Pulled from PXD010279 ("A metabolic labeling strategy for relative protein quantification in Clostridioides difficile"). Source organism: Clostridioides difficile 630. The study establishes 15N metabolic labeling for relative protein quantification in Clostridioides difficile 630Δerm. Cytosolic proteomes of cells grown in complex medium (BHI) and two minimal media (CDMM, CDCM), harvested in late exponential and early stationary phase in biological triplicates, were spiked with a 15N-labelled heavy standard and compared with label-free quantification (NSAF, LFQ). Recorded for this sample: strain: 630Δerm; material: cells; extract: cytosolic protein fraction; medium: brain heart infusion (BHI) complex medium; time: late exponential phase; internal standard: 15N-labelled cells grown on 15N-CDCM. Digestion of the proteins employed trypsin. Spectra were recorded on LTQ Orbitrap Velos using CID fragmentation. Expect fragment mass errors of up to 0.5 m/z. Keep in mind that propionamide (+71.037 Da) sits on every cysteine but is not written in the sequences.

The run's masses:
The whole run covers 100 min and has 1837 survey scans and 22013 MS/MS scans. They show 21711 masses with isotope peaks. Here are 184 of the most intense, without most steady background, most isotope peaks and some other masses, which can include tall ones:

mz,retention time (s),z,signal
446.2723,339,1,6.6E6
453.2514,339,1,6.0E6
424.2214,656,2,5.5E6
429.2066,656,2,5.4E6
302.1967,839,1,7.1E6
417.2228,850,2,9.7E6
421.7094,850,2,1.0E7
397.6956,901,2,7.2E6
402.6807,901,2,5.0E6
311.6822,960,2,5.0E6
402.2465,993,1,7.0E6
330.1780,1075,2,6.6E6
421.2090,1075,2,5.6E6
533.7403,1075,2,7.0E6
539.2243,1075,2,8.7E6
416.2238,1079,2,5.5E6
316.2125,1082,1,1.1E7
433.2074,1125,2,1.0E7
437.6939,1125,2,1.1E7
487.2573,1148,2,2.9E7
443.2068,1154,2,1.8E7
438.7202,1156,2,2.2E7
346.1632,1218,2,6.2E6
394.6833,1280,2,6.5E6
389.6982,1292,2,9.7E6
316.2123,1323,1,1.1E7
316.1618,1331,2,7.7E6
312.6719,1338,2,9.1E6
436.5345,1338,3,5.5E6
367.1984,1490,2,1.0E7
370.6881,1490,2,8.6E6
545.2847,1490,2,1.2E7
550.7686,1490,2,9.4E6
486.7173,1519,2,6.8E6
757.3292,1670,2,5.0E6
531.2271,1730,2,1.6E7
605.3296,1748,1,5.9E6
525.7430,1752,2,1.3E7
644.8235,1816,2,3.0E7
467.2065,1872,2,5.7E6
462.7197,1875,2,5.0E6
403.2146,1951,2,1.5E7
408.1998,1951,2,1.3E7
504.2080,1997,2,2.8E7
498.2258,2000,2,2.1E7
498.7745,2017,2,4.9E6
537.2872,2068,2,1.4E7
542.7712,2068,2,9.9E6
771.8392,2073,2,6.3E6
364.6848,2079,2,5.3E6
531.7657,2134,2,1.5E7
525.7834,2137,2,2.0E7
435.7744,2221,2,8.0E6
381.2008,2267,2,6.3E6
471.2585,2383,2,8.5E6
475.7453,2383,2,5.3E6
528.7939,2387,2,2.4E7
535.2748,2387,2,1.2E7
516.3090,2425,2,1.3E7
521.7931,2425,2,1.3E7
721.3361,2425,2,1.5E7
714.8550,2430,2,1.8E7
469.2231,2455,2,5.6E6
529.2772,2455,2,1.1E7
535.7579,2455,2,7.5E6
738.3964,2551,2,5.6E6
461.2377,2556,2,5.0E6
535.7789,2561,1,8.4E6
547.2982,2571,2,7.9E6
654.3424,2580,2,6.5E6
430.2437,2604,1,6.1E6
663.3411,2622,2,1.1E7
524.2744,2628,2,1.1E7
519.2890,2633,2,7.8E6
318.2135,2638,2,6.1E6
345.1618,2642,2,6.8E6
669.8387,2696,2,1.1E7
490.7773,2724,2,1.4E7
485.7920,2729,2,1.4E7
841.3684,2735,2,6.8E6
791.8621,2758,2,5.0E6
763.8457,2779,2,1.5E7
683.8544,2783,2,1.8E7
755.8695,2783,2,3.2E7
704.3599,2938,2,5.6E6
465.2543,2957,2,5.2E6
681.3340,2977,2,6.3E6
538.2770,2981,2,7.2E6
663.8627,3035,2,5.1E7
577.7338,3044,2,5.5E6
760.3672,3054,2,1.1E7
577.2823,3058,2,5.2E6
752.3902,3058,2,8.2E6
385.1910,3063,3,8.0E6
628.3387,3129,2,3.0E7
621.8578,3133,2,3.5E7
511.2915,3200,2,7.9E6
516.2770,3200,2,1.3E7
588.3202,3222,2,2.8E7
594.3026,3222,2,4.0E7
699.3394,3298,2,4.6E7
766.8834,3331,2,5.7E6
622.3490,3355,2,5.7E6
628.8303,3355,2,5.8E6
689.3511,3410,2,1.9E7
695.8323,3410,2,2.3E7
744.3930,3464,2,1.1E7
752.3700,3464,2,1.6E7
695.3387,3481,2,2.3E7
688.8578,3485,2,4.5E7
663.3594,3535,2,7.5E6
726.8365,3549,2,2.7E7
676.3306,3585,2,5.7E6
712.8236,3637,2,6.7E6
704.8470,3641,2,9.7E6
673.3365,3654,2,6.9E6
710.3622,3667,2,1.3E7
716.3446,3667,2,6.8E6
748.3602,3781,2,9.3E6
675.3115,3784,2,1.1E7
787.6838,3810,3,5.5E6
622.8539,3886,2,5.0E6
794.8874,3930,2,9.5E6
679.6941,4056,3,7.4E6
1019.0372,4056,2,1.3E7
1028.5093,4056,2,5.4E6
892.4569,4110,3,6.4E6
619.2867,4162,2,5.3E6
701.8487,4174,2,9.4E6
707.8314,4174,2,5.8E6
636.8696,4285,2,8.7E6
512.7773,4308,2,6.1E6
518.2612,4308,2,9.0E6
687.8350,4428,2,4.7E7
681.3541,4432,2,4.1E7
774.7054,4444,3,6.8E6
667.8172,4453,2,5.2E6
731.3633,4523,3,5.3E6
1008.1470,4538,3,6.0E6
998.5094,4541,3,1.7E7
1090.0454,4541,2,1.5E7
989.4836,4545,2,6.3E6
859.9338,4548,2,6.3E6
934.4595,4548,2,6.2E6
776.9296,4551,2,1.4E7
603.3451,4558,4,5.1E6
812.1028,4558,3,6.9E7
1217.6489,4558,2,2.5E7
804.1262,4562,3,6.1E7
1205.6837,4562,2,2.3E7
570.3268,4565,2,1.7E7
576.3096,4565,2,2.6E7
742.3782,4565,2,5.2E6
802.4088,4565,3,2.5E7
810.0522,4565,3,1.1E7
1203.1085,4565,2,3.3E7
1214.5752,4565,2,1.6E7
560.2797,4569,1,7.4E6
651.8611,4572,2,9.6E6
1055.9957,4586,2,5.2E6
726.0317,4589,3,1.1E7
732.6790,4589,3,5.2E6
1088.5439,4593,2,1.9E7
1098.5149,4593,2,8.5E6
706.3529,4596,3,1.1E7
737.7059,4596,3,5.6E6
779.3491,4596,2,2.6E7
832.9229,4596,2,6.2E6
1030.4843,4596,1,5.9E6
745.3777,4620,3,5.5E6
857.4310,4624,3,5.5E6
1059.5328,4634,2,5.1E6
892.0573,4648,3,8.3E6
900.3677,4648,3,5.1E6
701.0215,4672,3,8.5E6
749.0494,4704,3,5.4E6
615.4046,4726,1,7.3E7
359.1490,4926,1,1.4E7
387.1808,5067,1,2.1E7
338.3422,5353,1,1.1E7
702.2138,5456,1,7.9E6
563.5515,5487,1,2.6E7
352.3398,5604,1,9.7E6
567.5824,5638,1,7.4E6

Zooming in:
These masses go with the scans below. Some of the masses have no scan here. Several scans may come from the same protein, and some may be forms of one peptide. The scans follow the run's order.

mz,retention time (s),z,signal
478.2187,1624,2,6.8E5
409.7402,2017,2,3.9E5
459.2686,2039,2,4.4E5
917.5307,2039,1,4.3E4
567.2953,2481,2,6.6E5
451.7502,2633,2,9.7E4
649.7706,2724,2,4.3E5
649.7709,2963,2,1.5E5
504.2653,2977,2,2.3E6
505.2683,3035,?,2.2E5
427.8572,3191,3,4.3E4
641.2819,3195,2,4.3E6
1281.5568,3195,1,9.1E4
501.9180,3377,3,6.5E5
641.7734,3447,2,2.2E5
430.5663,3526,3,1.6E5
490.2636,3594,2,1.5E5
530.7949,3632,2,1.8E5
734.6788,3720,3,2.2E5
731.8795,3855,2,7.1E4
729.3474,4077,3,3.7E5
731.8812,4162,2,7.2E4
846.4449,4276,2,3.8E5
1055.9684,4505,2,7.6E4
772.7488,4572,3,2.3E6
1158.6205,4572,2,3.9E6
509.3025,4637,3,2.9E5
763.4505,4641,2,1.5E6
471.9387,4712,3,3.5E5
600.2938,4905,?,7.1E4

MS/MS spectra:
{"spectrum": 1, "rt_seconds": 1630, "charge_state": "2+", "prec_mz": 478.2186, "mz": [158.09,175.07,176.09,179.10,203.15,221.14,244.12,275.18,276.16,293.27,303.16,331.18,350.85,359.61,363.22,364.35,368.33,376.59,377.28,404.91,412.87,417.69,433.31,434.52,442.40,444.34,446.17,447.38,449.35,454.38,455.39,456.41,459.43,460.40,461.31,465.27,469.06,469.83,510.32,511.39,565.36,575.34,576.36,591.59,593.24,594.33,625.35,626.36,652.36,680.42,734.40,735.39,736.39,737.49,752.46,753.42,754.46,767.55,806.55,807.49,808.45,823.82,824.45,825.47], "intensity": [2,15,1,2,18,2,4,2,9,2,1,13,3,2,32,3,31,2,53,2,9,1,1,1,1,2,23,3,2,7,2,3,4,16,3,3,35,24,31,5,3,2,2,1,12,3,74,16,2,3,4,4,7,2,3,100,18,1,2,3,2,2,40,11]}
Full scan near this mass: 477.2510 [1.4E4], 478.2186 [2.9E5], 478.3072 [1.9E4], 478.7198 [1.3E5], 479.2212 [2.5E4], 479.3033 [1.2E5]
Top candidate: MAQDFSTR [0.99]
Explained peaks: 175.07 [y1 or a2], 203.15 [b2], 276.16 [y2], 331.18 [b3], 363.22 [y3], 364.35 [y3 isotope], 368.33 [y6-18^2+], 377.28 [y6^2+], 412.87 [y7^2+], 446.17 [b4], 469.06 [parent-18^2+], 510.32 [y4], 511.39 [y4 isotope], 565.36 [a5], 575.34 [b5-18], 593.24 [b5], 594.33 [b5 isotope], 625.35 [y5], 626.36 [y5 isotope], 652.36 [a6], 680.42 [b6], 736.39 [y6-17], 737.49 [y6-17 isotope], 753.42 [y6], 754.46 [y6 isotope], 807.49 [y7-17], 808.45 [y7-17 isotope], 824.45 [y7], 825.47 [y7 isotope]

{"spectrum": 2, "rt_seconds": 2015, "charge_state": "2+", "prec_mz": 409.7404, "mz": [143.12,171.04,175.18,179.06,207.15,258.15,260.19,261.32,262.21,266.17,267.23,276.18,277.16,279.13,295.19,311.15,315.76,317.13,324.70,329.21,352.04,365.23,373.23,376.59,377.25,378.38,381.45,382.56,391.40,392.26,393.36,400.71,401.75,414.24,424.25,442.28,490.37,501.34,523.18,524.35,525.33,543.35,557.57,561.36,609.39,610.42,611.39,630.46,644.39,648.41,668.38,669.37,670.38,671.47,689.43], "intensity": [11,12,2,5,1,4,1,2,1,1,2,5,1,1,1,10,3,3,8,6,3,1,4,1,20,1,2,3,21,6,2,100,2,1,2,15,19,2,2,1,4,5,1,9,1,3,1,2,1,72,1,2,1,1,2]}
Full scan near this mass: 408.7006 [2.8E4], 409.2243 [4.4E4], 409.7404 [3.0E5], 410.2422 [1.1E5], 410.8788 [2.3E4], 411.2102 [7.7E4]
Top candidate: GISALTTR [0.99]
Explained peaks: 143.12 [a2], 171.04 [b2], 276.18 [y2], 311.15 [b4-18], 324.70 [y6^2+], 329.21 [b4], 377.25 [y3], 378.38 [y3 isotope], 400.71 [parent-18^2+], 442.28 [b5], 490.37 [y4], 525.33 [b6-18], 561.36 [y5], 630.46 [y6-18], 648.41 [y6]

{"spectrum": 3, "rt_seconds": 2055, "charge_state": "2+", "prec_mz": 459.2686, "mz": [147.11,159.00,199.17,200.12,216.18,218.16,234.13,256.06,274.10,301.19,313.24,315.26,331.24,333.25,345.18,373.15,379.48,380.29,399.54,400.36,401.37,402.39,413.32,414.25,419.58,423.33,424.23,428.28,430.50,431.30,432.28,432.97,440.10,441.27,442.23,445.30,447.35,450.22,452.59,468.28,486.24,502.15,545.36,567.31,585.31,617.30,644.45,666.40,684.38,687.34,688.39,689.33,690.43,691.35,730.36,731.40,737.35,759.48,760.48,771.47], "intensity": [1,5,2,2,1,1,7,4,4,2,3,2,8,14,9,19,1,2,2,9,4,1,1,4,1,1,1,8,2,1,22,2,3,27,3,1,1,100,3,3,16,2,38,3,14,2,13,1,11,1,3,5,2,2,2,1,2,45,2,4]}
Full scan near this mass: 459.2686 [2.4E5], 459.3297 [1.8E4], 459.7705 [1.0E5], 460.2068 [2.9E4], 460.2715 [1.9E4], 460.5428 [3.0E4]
Top candidate: GTDVLVVSK [0.99]
Explained peaks: 159.00 [b2], 234.13 [y2], 256.06 [b3-18], 274.10 [b3], 315.26 [y3-18], 333.25 [y3], 345.18 [a4], 373.15 [b4], 414.25 [y4-18], 432.28 [y4], 450.22 [parent-18^2+], 468.28 [b5-18], 486.24 [b5], 545.36 [y5], 567.31 [b6-18], 585.31 [b6], 644.45 [y6], 684.38 [b7], 759.48 [y7], 760.48 [y7 isotope], 771.47 [b8]

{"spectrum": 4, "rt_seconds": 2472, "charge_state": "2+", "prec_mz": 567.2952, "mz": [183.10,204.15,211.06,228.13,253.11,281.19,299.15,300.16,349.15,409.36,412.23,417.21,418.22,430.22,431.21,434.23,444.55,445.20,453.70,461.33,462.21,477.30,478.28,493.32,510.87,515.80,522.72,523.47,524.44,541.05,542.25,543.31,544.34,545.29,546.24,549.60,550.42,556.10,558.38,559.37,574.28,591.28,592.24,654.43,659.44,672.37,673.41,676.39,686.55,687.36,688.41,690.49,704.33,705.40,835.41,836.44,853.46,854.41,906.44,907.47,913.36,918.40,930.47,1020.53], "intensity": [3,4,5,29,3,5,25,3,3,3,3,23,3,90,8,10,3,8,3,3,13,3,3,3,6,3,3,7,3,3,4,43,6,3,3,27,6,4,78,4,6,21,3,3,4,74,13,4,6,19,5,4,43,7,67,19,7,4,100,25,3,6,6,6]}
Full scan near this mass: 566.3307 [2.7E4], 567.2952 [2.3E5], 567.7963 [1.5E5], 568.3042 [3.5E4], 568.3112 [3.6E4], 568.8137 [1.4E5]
Top candidate: LNAYEIPEGK [0.99]
Explained peaks: 204.15 [y2], 211.06 [b2-17], 228.13 [b2], 281.19 [b3-18], 299.15 [b3], 412.23 [y4-18], 430.22 [y4], 431.21 [y4 isotope], 434.23 [a4], 445.20 [b4-17], 453.70 [y8^2+], 462.21 [b4], 543.31 [y5], 544.34 [y5 isotope], 558.38 [parent-18^2+], 574.28 [b5-17], 591.28 [b5], 592.24 [b5 isotope], 672.37 [y6], 673.41 [y6 isotope], 676.39 [a6], 687.36 [b6-17], 688.41 [b6-17 isotope], 704.33 [b6], 705.40 [b6 isotope], 835.41 [y7], 836.44 [y7 isotope], 906.44 [y8], 907.47 [y8 isotope], 913.36 [b8-17], 930.47 [b8], 1020.53 [y9]

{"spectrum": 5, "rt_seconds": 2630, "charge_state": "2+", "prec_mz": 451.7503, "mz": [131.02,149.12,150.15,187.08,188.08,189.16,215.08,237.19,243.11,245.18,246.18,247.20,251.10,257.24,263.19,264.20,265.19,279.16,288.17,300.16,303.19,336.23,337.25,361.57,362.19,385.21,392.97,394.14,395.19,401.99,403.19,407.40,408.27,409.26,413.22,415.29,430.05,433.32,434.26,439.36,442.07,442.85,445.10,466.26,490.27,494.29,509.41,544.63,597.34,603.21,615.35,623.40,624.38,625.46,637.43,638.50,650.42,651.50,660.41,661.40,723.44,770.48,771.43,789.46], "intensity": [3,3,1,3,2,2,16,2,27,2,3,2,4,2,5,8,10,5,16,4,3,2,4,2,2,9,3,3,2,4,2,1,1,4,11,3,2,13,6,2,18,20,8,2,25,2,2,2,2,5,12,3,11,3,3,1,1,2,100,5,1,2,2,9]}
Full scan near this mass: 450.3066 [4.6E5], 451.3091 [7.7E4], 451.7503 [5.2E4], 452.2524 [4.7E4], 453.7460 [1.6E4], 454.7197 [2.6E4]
Top candidate: IEGISDLR [0.99]
Explained peaks: 215.08 [a2], 243.11 [b2], 288.17 [y2], 300.16 [b3], 385.21 [y3-18 or a4], 403.19 [y3], 413.22 [b4], 442.85 [parent-18^2+], 490.27 [y4], 597.34 [b6-18], 615.35 [b6], 660.41 [y6], 661.40 [y6 isotope], 789.46 [y7]

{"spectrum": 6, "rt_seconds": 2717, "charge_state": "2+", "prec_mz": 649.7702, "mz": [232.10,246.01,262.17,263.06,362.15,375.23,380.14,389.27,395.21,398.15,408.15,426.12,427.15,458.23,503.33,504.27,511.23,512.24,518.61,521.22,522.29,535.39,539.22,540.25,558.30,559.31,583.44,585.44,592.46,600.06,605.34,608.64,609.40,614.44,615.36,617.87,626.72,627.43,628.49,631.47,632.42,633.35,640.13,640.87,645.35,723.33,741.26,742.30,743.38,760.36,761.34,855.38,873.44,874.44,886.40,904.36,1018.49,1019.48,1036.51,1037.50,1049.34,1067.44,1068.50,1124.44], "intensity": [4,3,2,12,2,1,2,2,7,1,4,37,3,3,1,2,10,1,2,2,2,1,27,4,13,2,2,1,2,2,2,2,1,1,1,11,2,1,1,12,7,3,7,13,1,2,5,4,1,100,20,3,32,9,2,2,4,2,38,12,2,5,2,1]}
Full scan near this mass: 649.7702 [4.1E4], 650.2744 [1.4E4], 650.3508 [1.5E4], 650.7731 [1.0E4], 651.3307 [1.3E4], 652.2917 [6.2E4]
Top candidate: DM[Oxidation]YLN[Deamidated]SYYGR [0.99]
Explained peaks: 232.10 [y2], 246.01 [b2-17], 263.06 [b2], 395.21 [y3], 408.15 [b3-18], 426.12 [b3], 427.15 [b3 isotope], 511.23 [a4], 521.22 [b4-18], 539.22 [b4], 558.30 [y4], 559.31 [y4 isotope], 592.46 [y9^2+], 640.87 [parent-18^2+], 723.33 [b6-18], 741.26 [b6], 760.36 [y6], 761.34 [y6 isotope], 855.38 [y7-18], 873.44 [y7], 874.44 [y7 isotope], 886.40 [b7-18], 904.36 [b7], 1018.49 [y8-18], 1036.51 [y8], 1037.50 [y8 isotope], 1049.34 [b8-18], 1067.44 [b8], 1068.50 [b8 isotope], 1124.44 [b9]

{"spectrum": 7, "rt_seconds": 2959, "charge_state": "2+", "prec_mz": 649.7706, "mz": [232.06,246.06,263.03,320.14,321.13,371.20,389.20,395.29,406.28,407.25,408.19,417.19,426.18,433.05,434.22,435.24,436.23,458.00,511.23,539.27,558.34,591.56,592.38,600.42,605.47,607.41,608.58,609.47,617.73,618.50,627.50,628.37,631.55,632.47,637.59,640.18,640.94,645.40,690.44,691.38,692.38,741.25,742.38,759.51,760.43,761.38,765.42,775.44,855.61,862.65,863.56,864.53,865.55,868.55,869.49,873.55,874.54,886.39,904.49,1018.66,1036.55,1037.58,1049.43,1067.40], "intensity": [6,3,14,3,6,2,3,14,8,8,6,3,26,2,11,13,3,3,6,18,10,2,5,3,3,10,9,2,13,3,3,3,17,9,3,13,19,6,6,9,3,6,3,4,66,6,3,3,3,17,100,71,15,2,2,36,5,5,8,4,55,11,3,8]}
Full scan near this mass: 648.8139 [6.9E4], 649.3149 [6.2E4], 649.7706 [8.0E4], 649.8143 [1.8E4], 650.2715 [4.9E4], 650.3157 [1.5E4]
The same precursor as scan 6, but 4 min later. The peaks in common include that scan's b7, b8, y3, y4, y6, y7, y8 and y9^2+.
Top candidate: DM[Oxidation]YLN[Deamidated]SYYGR [0.99]
Explained peaks: 263.03 [b2], 395.29 [y3], 426.18 [b3], 511.23 [a4], 539.27 [b4], 558.34 [y4], 592.38 [y9^2+], 640.94 [parent-18^2+], 645.40 [y5], 741.25 [b6], 760.43 [y6], 761.38 [y6 isotope], 873.55 [y7], 874.54 [y7 isotope], 886.39 [b7-18], 904.49 [b7], 1036.55 [y8], 1037.58 [y8 isotope], 1049.43 [b8-18], 1067.40 [b8]

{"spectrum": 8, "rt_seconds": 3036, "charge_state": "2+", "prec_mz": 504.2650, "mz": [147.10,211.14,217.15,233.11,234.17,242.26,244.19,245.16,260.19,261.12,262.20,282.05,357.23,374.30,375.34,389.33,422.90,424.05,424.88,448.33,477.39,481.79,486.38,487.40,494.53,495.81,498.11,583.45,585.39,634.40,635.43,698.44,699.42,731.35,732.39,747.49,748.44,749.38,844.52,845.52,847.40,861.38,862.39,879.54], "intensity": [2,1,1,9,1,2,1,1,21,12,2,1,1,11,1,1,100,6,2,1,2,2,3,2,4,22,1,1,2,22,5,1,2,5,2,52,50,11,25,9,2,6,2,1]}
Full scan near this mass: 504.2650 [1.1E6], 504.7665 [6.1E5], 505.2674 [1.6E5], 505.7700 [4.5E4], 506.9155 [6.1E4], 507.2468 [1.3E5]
Top candidate: YPLMNEIK [0.99]
Explained peaks: 233.11 [a2], 242.26 [y2-18], 260.19 [y2], 374.30 [b3], 375.34 [b3 isotope], 389.33 [y3], 422.90 [y7^2+], 477.39 [a4], 486.38 [y4-17], 634.40 [y5], 635.43 [y5 isotope], 731.35 [b6-17], 732.39 [b6-17 isotope], 747.49 [y6], 844.52 [y7], 845.52 [y7 isotope], 861.38 [b7], 862.39 [b7 isotope]

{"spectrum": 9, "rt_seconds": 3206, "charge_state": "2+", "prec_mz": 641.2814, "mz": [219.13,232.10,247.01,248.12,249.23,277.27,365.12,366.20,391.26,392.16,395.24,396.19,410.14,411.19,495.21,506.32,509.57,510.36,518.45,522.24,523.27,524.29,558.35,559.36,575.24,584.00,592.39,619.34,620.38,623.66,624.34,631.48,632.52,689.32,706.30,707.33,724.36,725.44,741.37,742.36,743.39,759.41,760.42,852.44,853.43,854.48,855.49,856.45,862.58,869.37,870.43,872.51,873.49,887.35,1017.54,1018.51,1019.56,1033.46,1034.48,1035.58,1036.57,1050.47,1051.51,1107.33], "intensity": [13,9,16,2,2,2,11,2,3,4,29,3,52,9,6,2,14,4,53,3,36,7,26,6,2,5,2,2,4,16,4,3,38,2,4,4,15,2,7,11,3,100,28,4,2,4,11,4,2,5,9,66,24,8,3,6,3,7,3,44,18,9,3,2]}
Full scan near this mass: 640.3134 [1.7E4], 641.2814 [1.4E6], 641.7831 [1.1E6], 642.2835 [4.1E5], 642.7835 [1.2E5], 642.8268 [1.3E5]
Relative to scan 6, this peptide measures about 16.98 Da lighter. Shared peaks include scan 6's y2, y3 and y4. Moved by the same mass, divided by the ion's charge: scan 6's b6 to 724.36, b7 to 887.35, b8 to 1050.47, y9^2+ to 584.00.
Top candidate: DMYLNSYYGR [0.99]
Explained peaks: 219.13 [a2], 232.10 [y2], 247.01 [b2], 392.16 [b3-18], 395.24 [y3], 396.19 [y3 isotope], 410.14 [b3], 411.19 [b3 isotope], 495.21 [a4], 518.45 [y8^2+], 523.27 [b4], 524.29 [b4 isotope], 558.35 [y4], 559.36 [y4 isotope], 584.00 [y9^2+], 619.34 [b5-18], 620.38 [b5-17], 632.52 [parent-18^2+], 706.30 [b6-18], 707.33 [b6-17], 724.36 [b6], 725.44 [b6 isotope], 741.37 [y6-18], 742.36 [y6-17], 743.39 [y6-17 isotope], 759.41 [y6], 760.42 [y6 isotope], 854.48 [y7-18], 855.49 [y7-17], 856.45 [y7-17 isotope], 869.37 [b7-18], 870.43 [b7-17], 872.51 [y7], 873.49 [y7 isotope], 887.35 [b7], 1017.54 [y8-18], 1018.51 [y8-17], 1019.56 [y8-17 isotope], 1033.46 [b8-17], 1034.48 [b8-17 isotope], 1035.58 [y8], 1036.57 [y8 isotope], 1050.47 [b8], 1051.51 [b8 isotope]

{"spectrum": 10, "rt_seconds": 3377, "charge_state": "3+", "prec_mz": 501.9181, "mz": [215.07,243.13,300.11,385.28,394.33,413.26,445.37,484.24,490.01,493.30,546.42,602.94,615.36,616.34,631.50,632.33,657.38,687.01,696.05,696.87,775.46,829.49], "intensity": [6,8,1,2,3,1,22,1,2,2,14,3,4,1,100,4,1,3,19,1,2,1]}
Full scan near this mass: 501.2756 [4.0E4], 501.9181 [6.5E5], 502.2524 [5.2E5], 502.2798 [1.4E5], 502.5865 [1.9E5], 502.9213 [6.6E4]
Relative to scan 5, the neutral mass is about 601.25 Da heavier. Shared peaks include scan 5's b2, b4 and b6.
Top candidate: IEGISDLRDESNR [0.90]
Explained peaks: 215.07 [a2], 243.13 [b2], 385.28 [a4], 413.26 [b4], 445.37 [y7^2+], 546.42 [y9^2+], 602.94 [y10^2+], 615.36 [b6], 616.34 [b6 isotope], 631.50 [y11^2+], 687.01 [y12-18^2+], 696.05 [y12^2+]

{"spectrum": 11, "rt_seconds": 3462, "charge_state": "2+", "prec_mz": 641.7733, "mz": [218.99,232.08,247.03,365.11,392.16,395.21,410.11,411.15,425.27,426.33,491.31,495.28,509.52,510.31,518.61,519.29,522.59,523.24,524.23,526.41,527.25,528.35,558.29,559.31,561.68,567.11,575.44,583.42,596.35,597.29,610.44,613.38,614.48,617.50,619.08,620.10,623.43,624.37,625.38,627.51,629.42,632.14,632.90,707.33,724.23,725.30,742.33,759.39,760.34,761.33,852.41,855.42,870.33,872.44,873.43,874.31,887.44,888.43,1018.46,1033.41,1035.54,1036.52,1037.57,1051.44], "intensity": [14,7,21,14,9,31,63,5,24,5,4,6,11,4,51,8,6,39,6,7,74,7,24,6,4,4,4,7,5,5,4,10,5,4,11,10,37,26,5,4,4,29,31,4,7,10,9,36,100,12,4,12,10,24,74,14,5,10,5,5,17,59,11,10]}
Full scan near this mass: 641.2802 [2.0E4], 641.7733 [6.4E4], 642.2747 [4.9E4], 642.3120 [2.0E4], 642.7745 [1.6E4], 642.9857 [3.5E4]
Against scan 9, this peptide measures about 0.98 Da heavier. Recurring here: that scan's b2, b3, b4, y2, y3, y4 and y8^2+.
Top candidate: DMYLN[Deamidated]SYYGR [0.90]
Explained peaks: 218.99 [a2], 232.08 [y2], 247.03 [b2], 392.16 [b3-18], 395.21 [y3], 410.11 [b3], 411.15 [b3 isotope], 495.28 [a4], 518.61 [y8^2+], 523.24 [b4], 524.23 [b4 isotope], 558.29 [y4], 559.31 [y4 isotope], 632.90 [parent-18^2+], 707.33 [b6-18], 725.30 [b6], 742.33 [y6-18], 760.34 [y6], 761.33 [y6 isotope], 855.42 [y7-18], 870.33 [b7-18], 873.43 [y7], 874.31 [y7 isotope], 888.43 [b7], 1018.46 [y8-18], 1033.41 [b8-18], 1036.52 [y8], 1037.57 [y8 isotope], 1051.44 [b8]

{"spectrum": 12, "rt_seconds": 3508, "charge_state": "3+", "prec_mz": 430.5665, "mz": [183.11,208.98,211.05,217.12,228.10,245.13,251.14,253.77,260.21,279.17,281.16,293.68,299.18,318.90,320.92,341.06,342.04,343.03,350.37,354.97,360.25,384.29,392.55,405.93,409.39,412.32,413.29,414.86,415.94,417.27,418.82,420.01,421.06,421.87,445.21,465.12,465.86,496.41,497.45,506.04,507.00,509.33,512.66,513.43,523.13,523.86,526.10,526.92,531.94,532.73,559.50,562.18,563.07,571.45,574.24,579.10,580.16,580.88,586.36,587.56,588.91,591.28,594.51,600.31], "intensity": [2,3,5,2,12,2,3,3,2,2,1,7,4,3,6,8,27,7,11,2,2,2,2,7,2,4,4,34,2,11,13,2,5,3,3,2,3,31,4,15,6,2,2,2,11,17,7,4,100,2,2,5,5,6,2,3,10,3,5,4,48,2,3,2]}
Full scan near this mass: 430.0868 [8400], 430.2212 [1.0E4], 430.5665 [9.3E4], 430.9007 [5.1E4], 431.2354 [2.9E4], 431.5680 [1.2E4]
Compared with scan 4, the neutral mass is about 156.10 Da heavier. The peaks in common include that scan's b2 and b3. Shifted by that mass, divided by the ion's charge: that scan's y2 to 360.25 (y3 here), y4 to 586.36 (y5 here), y8^2+ to 531.94 (y9^2+ here).
Top candidate: LNAYEIPEGKR [0.99]
Explained peaks: 228.10 [b2], 299.18 [b3], 350.37 [y6^2+], 360.25 [y3], 414.86 [y7^2+], 496.41 [y8^2+], 531.94 [y9^2+], 586.36 [y5], 588.91 [y10^2+]

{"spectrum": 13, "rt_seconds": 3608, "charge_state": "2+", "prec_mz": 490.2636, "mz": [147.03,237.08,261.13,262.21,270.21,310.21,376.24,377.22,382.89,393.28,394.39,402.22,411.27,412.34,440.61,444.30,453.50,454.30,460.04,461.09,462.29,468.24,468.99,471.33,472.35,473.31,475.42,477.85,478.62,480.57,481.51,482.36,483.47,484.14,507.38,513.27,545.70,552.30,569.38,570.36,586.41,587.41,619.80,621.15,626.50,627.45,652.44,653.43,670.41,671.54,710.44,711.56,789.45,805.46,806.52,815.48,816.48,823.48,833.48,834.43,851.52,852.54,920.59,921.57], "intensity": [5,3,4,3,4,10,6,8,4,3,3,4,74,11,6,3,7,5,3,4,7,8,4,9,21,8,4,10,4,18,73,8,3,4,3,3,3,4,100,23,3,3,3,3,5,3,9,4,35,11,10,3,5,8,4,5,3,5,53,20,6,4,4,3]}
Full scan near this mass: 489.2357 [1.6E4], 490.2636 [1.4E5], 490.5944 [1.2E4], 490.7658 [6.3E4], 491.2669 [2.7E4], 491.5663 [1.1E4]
Top candidate: RLPSDTYK [0.99]
Explained peaks: 270.21 [b2], 310.21 [y2], 393.28 [y3-18], 411.27 [y3], 412.34 [y3 isotope], 481.51 [parent-18^2+], 552.30 [b5-17], 569.38 [b5], 570.36 [b5 isotope], 652.44 [b6-18], 670.41 [b6], 671.54 [b6 isotope], 710.44 [y6], 711.56 [y6 isotope], 805.46 [y7-18 or a7], 815.48 [b7-18], 823.48 [y7], 833.48 [b7], 834.43 [b7 isotope]

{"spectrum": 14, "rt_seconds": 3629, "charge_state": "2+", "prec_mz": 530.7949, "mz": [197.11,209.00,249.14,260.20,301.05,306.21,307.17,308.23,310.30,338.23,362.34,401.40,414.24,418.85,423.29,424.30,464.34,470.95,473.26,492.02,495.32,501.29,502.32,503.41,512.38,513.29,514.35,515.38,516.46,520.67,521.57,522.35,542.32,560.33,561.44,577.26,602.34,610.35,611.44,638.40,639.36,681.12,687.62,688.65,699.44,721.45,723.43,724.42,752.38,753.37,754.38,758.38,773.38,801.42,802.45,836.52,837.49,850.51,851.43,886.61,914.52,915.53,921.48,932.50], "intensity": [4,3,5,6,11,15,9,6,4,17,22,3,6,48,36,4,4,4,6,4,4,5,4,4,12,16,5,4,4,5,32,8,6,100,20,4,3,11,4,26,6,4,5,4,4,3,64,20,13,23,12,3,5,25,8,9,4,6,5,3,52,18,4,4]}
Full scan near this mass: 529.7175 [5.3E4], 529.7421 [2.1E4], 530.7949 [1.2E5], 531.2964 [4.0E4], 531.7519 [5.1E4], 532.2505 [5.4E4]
Top candidate: [Gln->pyro-Glu]-QILYHYIK [0.99]
Explained peaks: 197.11 [a2], 260.20 [y2], 310.30 [a3], 338.23 [b3], 362.34 [y5^2+], 418.85 [y6^2+], 423.29 [y3], 424.30 [y3 isotope], 501.29 [b4], 521.57 [parent-18^2+], 542.32 [y4-18], 560.33 [y4], 561.44 [y4 isotope], 610.35 [a5], 638.40 [b5], 639.36 [b5 isotope], 723.43 [y5], 724.42 [y5 isotope], 801.42 [b6], 802.45 [b6 isotope], 836.52 [y6], 837.49 [y6 isotope], 914.52 [b7], 915.53 [b7 isotope]

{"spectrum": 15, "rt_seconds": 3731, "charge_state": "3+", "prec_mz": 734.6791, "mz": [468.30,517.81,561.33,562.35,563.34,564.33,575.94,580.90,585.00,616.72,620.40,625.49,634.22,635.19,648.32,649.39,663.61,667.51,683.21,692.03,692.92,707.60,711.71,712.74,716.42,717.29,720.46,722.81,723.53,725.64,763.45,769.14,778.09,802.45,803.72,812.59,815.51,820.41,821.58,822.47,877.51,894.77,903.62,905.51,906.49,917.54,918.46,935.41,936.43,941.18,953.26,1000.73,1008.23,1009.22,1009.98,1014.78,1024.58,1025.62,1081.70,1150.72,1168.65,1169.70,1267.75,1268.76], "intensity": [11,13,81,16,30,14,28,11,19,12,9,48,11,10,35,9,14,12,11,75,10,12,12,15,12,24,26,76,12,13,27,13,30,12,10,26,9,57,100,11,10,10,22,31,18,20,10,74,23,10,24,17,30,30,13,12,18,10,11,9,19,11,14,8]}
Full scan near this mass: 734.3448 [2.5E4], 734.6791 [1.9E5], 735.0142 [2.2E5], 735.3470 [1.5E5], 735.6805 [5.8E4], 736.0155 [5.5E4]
Top candidate: ALLVDGHGNFGSVDGDSPAAM[Oxidation]R [0.70]; ALLVDGHGNFGSVDGDSPASMR [0.25]
Explained peaks under the best match: 468.30 [y9^2+], 517.81 [y10^2+], 561.33 [y5], 562.35 [y5 isotope], 575.94 [b12-18^2+], 585.00 [b12^2+], 625.49 [b13-18^2+], 648.32 [y6], 649.39 [y6 isotope], 663.61 [y13^2+], 692.03 [b14^2+], 720.46 [y14^2+ or b15^2+], 763.45 [b8 or y7], 778.09 [b16^2+], 812.59 [b17-18^2+], 820.41 [y8], 821.58 [b17^2+], 877.51 [b9], 903.62 [y18^2+], 905.51 [b19^2+], 935.41 [y9], 936.43 [y9 isotope], 941.18 [b20^2+], 953.26 [y19^2+], 1014.78 [b21^2+], 1024.58 [b10], 1025.62 [b10 isotope], 1168.65 [b12], 1169.70 [b12 isotope], 1267.75 [b13], 1268.76 [b13 isotope]

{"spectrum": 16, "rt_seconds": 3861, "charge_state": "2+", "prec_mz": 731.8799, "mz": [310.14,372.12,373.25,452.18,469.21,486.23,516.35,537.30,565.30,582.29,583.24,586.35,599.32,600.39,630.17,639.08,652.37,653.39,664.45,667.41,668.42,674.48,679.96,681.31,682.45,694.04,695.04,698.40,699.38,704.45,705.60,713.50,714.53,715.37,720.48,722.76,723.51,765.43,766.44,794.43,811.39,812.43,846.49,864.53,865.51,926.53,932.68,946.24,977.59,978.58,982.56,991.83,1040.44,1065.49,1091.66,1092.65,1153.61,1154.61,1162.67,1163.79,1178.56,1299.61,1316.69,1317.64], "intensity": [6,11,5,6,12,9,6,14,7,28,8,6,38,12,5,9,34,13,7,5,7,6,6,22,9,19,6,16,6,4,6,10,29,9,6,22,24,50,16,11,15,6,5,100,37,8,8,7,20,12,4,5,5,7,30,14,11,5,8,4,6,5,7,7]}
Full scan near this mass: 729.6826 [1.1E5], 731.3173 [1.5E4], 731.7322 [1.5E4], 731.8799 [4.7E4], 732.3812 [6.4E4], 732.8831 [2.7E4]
Top candidate: DANANIVLN[Deamidated]NLYK [0.95]
Explained peaks: 310.14 [y2], 372.12 [b4], 469.21 [b5-17], 486.23 [b5], 537.30 [y4], 582.29 [b6-17], 583.24 [b6-17 isotope], 599.32 [b6], 600.39 [b6 isotope], 639.08 [y11^2+], 652.37 [y5], 653.39 [y5 isotope], 674.48 [y12^2+], 681.31 [b7-17], 682.45 [b7-17 isotope], 698.40 [b7], 699.38 [b7 isotope], 722.76 [parent-18^2+], 765.43 [y6], 766.44 [y6 isotope], 794.43 [b8-17], 811.39 [b8], 812.43 [b8 isotope], 846.49 [y7-18], 864.53 [y7], 865.51 [y7 isotope], 926.53 [b9], 977.59 [y8], 978.58 [y8 isotope], 1040.44 [b10], 1091.66 [y9], 1092.65 [y9 isotope], 1153.61 [b11], 1154.61 [b11 isotope], 1162.67 [y10], 1163.79 [y10 isotope], 1299.61 [b12-17], 1316.69 [b12]

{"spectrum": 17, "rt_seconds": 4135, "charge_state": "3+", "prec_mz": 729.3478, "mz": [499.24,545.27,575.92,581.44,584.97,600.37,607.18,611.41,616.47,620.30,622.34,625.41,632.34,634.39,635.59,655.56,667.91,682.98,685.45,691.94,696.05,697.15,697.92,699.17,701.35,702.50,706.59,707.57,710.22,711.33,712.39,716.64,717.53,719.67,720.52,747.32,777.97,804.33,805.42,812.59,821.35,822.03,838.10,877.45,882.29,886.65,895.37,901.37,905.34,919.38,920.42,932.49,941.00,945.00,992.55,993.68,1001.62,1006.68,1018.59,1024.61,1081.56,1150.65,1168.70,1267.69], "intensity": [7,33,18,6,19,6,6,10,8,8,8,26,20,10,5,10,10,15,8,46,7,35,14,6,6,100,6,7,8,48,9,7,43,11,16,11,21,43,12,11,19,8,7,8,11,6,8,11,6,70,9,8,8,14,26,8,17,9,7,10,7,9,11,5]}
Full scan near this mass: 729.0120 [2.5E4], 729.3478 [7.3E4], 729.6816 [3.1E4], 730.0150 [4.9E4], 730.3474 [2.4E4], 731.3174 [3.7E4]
Top candidate: ALLVDGHGNFGSVDGDSPAAMR [0.99]
Explained peaks: 545.27 [y5], 575.92 [b12-18^2+], 584.97 [b12^2+], 625.41 [b13-18^2+], 632.34 [y6], 634.39 [b13^2+], 655.56 [y13^2+], 682.98 [b14-18^2+], 691.94 [b14^2+], 711.33 [b15-18^2+], 720.52 [b15^2+], 747.32 [y7], 777.97 [b16^2+], 804.33 [y8], 805.42 [y8 isotope], 812.59 [b17-18^2+], 821.35 [b17^2+], 838.10 [y17^2+], 877.45 [b9], 895.37 [y18^2+], 901.37 [y9-18], 905.34 [b19^2+], 919.38 [y9], 920.42 [y9 isotope], 941.00 [b20^2+], 945.00 [y19^2+], 992.55 [y20-18^2+], 1001.62 [y20^2+], 1006.68 [b21^2+], 1018.59 [y10], 1024.61 [b10], 1081.56 [b11], 1168.70 [b12], 1267.69 [b13]

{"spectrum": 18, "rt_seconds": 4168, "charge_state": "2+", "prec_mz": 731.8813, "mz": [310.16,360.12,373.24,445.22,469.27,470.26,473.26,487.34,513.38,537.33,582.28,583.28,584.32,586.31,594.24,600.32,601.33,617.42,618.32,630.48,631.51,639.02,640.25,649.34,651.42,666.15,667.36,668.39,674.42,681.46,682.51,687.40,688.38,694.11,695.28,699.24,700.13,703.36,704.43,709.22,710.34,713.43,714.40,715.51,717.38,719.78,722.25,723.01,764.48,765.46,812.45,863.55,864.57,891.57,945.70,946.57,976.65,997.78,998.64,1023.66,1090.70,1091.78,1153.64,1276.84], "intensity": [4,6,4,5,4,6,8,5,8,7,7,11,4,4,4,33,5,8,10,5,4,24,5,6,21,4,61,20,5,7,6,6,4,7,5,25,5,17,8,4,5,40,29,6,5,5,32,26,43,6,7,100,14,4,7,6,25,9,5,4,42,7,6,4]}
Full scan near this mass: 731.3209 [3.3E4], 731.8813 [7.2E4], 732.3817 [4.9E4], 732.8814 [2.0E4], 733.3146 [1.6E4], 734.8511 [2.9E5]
Same precursor as scan 16, but 5 min later. A modification may sit on another residue here, which would move the fragments between the two sites. The peaks in common include that scan's b11, y2, y4, y11^2+ and y12^2+.
Top candidate: DAN[Deamidated]ANIVLNNLYK [0.98]
Explained peaks: 310.16 [y2], 373.24 [b4], 469.27 [b5-18], 470.26 [b5-17], 487.34 [b5], 537.33 [y4], 582.28 [b6-18], 583.28 [b6-17], 584.32 [b6-17 isotope], 600.32 [b6], 601.33 [b6 isotope], 639.02 [y11^2+], 651.42 [y5], 674.42 [y12^2+], 681.46 [b7-18], 699.24 [b7], 700.13 [b7 isotope], 764.48 [y6], 765.46 [y6 isotope], 812.45 [b8], 863.55 [y7], 864.57 [y7 isotope], 976.65 [y8], 1090.70 [y9], 1091.78 [y9 isotope], 1153.64 [b11], 1276.84 [y11]

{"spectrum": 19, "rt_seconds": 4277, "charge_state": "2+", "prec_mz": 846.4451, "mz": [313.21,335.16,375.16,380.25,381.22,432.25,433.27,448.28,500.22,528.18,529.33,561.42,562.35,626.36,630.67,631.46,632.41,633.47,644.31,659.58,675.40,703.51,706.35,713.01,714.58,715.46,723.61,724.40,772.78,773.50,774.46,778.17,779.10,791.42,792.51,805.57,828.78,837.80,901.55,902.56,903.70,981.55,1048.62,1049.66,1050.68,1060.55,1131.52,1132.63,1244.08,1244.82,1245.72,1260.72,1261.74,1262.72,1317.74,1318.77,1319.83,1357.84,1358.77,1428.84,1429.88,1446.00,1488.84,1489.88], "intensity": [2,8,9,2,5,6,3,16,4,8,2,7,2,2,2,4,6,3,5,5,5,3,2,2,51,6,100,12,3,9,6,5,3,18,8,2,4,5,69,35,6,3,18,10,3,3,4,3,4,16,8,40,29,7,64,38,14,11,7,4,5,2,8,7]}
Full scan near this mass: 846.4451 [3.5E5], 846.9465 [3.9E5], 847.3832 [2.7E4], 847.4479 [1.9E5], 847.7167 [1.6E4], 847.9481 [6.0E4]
Top candidate: FVQGPDFPTAAIIMGK [0.99]
Explained peaks: 335.16 [y3], 375.16 [b3], 432.25 [b4], 448.28 [y4], 529.33 [b5], 561.42 [y5], 562.35 [y5 isotope], 626.36 [b6-18], 632.41 [y6], 633.47 [y6 isotope], 644.31 [b6], 659.58 [y13^2+], 703.51 [y7], 714.58 [y14-18^2+], 723.61 [y14^2+], 791.42 [b7], 792.51 [b7 isotope], 901.55 [y9], 902.56 [y9 isotope], 1048.62 [y10], 1049.66 [y10 isotope], 1060.55 [b10], 1131.52 [b11], 1132.63 [b11 isotope], 1244.82 [b12], 1245.72 [b12 isotope], 1260.72 [y12], 1261.74 [y12 isotope], 1317.74 [y13], 1318.77 [y13 isotope], 1357.84 [b13], 1358.77 [b13 isotope], 1428.84 [y14-17], 1488.84 [b14], 1489.88 [b14 isotope]

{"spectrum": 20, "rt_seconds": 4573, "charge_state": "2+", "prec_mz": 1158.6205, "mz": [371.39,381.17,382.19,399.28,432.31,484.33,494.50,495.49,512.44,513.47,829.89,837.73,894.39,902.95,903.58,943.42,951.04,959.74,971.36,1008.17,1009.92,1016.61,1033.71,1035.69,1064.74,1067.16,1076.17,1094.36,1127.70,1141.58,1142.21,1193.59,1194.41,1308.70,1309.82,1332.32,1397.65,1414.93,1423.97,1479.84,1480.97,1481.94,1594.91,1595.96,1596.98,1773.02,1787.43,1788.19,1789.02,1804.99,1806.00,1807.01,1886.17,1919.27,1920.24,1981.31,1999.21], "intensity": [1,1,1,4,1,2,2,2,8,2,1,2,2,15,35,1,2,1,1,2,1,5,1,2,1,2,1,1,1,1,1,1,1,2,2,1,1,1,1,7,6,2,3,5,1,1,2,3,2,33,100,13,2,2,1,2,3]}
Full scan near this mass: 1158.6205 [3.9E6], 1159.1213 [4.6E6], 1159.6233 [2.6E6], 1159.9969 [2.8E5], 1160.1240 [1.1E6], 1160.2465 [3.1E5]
Top candidate: IATLIPIDGNDENEYLLLATK [0.99]
Explained peaks: 399.28 [b4], 494.50 [b5-18], 512.44 [b5], 513.47 [b5 isotope], 902.95 [y16^2+], 1479.84 [y13], 1480.97 [y13 isotope], 1594.91 [y14], 1788.19 [y16-17], 1789.02 [y16-17 isotope], 1804.99 [y16]

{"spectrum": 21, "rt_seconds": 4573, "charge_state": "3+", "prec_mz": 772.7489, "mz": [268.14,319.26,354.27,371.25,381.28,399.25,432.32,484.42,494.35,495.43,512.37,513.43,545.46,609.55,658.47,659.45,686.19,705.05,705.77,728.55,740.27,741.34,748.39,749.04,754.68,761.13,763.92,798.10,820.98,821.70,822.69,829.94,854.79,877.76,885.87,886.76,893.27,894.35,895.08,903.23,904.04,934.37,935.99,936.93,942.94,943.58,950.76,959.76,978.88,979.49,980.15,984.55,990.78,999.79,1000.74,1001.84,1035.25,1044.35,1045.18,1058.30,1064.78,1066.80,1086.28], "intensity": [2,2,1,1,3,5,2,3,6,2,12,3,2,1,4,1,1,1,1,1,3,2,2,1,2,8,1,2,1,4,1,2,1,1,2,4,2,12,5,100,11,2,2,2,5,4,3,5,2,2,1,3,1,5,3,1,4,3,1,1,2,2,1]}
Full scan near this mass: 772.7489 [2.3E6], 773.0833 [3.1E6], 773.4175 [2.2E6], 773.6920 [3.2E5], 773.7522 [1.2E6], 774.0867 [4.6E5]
The same neutral mass as scan 20, at another charge and at about the same time. Shared peaks include scan 20's b4, b5 and y16^2+.
Top candidate: IATLIPIDGNDENEYLLLATK [0.99]
Explained peaks: 319.26 [y3], 381.28 [b4-18], 399.25 [b4], 432.32 [y4], 484.42 [a5], 494.35 [b5-18], 495.43 [b5-18 isotope], 512.37 [b5], 513.43 [b5 isotope], 545.46 [y5], 658.47 [y6], 659.45 [y6 isotope], 798.10 [y14^2+], 903.23 [y16^2+], 942.94 [b17^2+], 959.76 [y17^2+], 999.79 [b18^2+], 1035.25 [b19^2+], 1066.80 [y19^2+]

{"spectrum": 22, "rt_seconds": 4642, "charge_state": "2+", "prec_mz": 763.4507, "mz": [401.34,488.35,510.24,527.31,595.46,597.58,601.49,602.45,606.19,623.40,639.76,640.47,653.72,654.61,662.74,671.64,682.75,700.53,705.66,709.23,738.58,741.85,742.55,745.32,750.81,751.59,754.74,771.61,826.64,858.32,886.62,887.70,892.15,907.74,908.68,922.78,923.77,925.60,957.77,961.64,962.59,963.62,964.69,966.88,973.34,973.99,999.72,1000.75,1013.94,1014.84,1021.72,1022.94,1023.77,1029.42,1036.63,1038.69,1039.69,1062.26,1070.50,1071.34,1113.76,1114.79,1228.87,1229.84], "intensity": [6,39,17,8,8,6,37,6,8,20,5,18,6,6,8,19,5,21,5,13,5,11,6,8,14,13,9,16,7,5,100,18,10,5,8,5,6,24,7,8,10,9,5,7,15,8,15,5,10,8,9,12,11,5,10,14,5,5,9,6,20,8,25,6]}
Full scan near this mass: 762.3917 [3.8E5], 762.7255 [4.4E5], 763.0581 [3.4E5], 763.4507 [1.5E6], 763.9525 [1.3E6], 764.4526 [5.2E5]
Top candidate: IALDNIDAVISLIR [0.99]
Explained peaks: 401.34 [y3], 488.35 [y4], 527.31 [b5], 601.49 [y5], 602.45 [y5 isotope], 623.40 [b6-17], 640.47 [b6], 671.64 [y12^2+], 700.53 [y6], 738.58 [b7-17], 754.74 [parent-18^2+], 771.61 [y7], 826.64 [b8], 886.62 [y8], 887.70 [y8 isotope], 908.68 [b9-17], 925.60 [b9], 999.72 [y9], 1000.75 [y9 isotope], 1021.72 [b10-17], 1038.69 [b10], 1039.69 [b10 isotope], 1113.76 [y10], 1114.79 [y10 isotope], 1228.87 [y11], 1229.84 [y11 isotope]

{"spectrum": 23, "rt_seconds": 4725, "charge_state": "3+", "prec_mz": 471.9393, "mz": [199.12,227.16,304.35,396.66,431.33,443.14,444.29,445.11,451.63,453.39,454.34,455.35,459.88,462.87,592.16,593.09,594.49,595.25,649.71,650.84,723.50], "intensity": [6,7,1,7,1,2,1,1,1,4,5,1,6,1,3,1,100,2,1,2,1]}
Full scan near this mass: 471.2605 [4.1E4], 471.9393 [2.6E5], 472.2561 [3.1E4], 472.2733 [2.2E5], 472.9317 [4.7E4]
Top candidate: ILPIEIAEEMKK [0.60]
Explained peaks: 199.12 [a2], 227.16 [b2], 396.66 [y10^3+], 594.49 [y10^2+]

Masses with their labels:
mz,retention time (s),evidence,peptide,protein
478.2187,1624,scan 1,MAQDFSTR,gyrA
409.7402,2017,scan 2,GISALTTR,gyrA
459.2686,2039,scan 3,GTDVLVVSK,gyrA
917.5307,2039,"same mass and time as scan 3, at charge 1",GTDVLVVSK,gyrA
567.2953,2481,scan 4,LNAYEIPEGK,gyrA
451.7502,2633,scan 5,IEGISDLR,gyrA
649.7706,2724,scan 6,DM[Oxidation]YLN[Deamidated]SYYGR,Aldehyde-alcohol dehydrogenase (A0AB74Q8D4)
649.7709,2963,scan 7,DM[Oxidation]YLN[Deamidated]SYYGR,Aldehyde-alcohol dehydrogenase (A0AB74Q8D4)
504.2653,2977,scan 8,YPLMNEIK,Aldehyde-alcohol dehydrogenase (A0AB74Q8D4)
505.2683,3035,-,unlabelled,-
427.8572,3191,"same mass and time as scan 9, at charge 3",DMYLNSYYGR,Aldehyde-alcohol dehydrogenase (A0AB74Q8D4)
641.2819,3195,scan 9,DMYLNSYYGR,Aldehyde-alcohol dehydrogenase (A0AB74Q8D4)
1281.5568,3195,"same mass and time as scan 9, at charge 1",DMYLNSYYGR,Aldehyde-alcohol dehydrogenase (A0AB74Q8D4)
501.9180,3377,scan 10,IEGISDLRDESNR,gyrA
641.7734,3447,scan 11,DMYLN[Deamidated]SYYGR,Aldehyde-alcohol dehydrogenase (A0AB74Q8D4)
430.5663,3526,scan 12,LNAYEIPEGKR,gyrA
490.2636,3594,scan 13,RLPSDTYK,gyrA
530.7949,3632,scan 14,[Gln->pyro-Glu]-QILYHYIK,gyrA
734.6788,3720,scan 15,ALLVDGHGNFGSVDGDSPAAM[Oxidation]R (uncertain),"gyrA, if the peptide is right"
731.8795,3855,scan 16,DANANIVLN[Deamidated]NLYK,gyrA
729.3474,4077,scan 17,ALLVDGHGNFGSVDGDSPAAMR,gyrA
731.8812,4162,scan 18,DAN[Deamidated]ANIVLNNLYK,gyrA
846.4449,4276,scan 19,FVQGPDFPTAAIIMGK,gyrA
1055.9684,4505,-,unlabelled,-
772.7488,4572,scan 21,IATLIPIDGNDENEYLLLATK,gyrA
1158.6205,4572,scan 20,IATLIPIDGNDENEYLLLATK,gyrA
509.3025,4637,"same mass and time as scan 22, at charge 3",IALDNIDAVISLIR,gyrA
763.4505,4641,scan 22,IALDNIDAVISLIR,gyrA
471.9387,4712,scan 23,ILPIEIAEEMKK (uncertain),"gyrA, if the peptide is right"
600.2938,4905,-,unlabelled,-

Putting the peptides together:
- Scans 1, 2, 3, 4, 5, 10, 12, 13, 14, 16, 17, 18, 19, 20, 21 and 22: 14 peptides of DNA gyrase subunit A (gyrA, Q18C90). These scans cover residues 91-120, 210-225, 284-296, 308-320, 347-354, 383-396, 515-522, 530-537, 566-576, 595-615 and 705-713 of its 808 residues. Scans 15 and 23 may belong here too.
- Scans 6, 7, 8, 9 and 11: 2 peptides of Aldehyde-alcohol dehydrogenase (adhE_1, A0AB74Q8D4). These scans cover residues 867-884 of its 884 residues.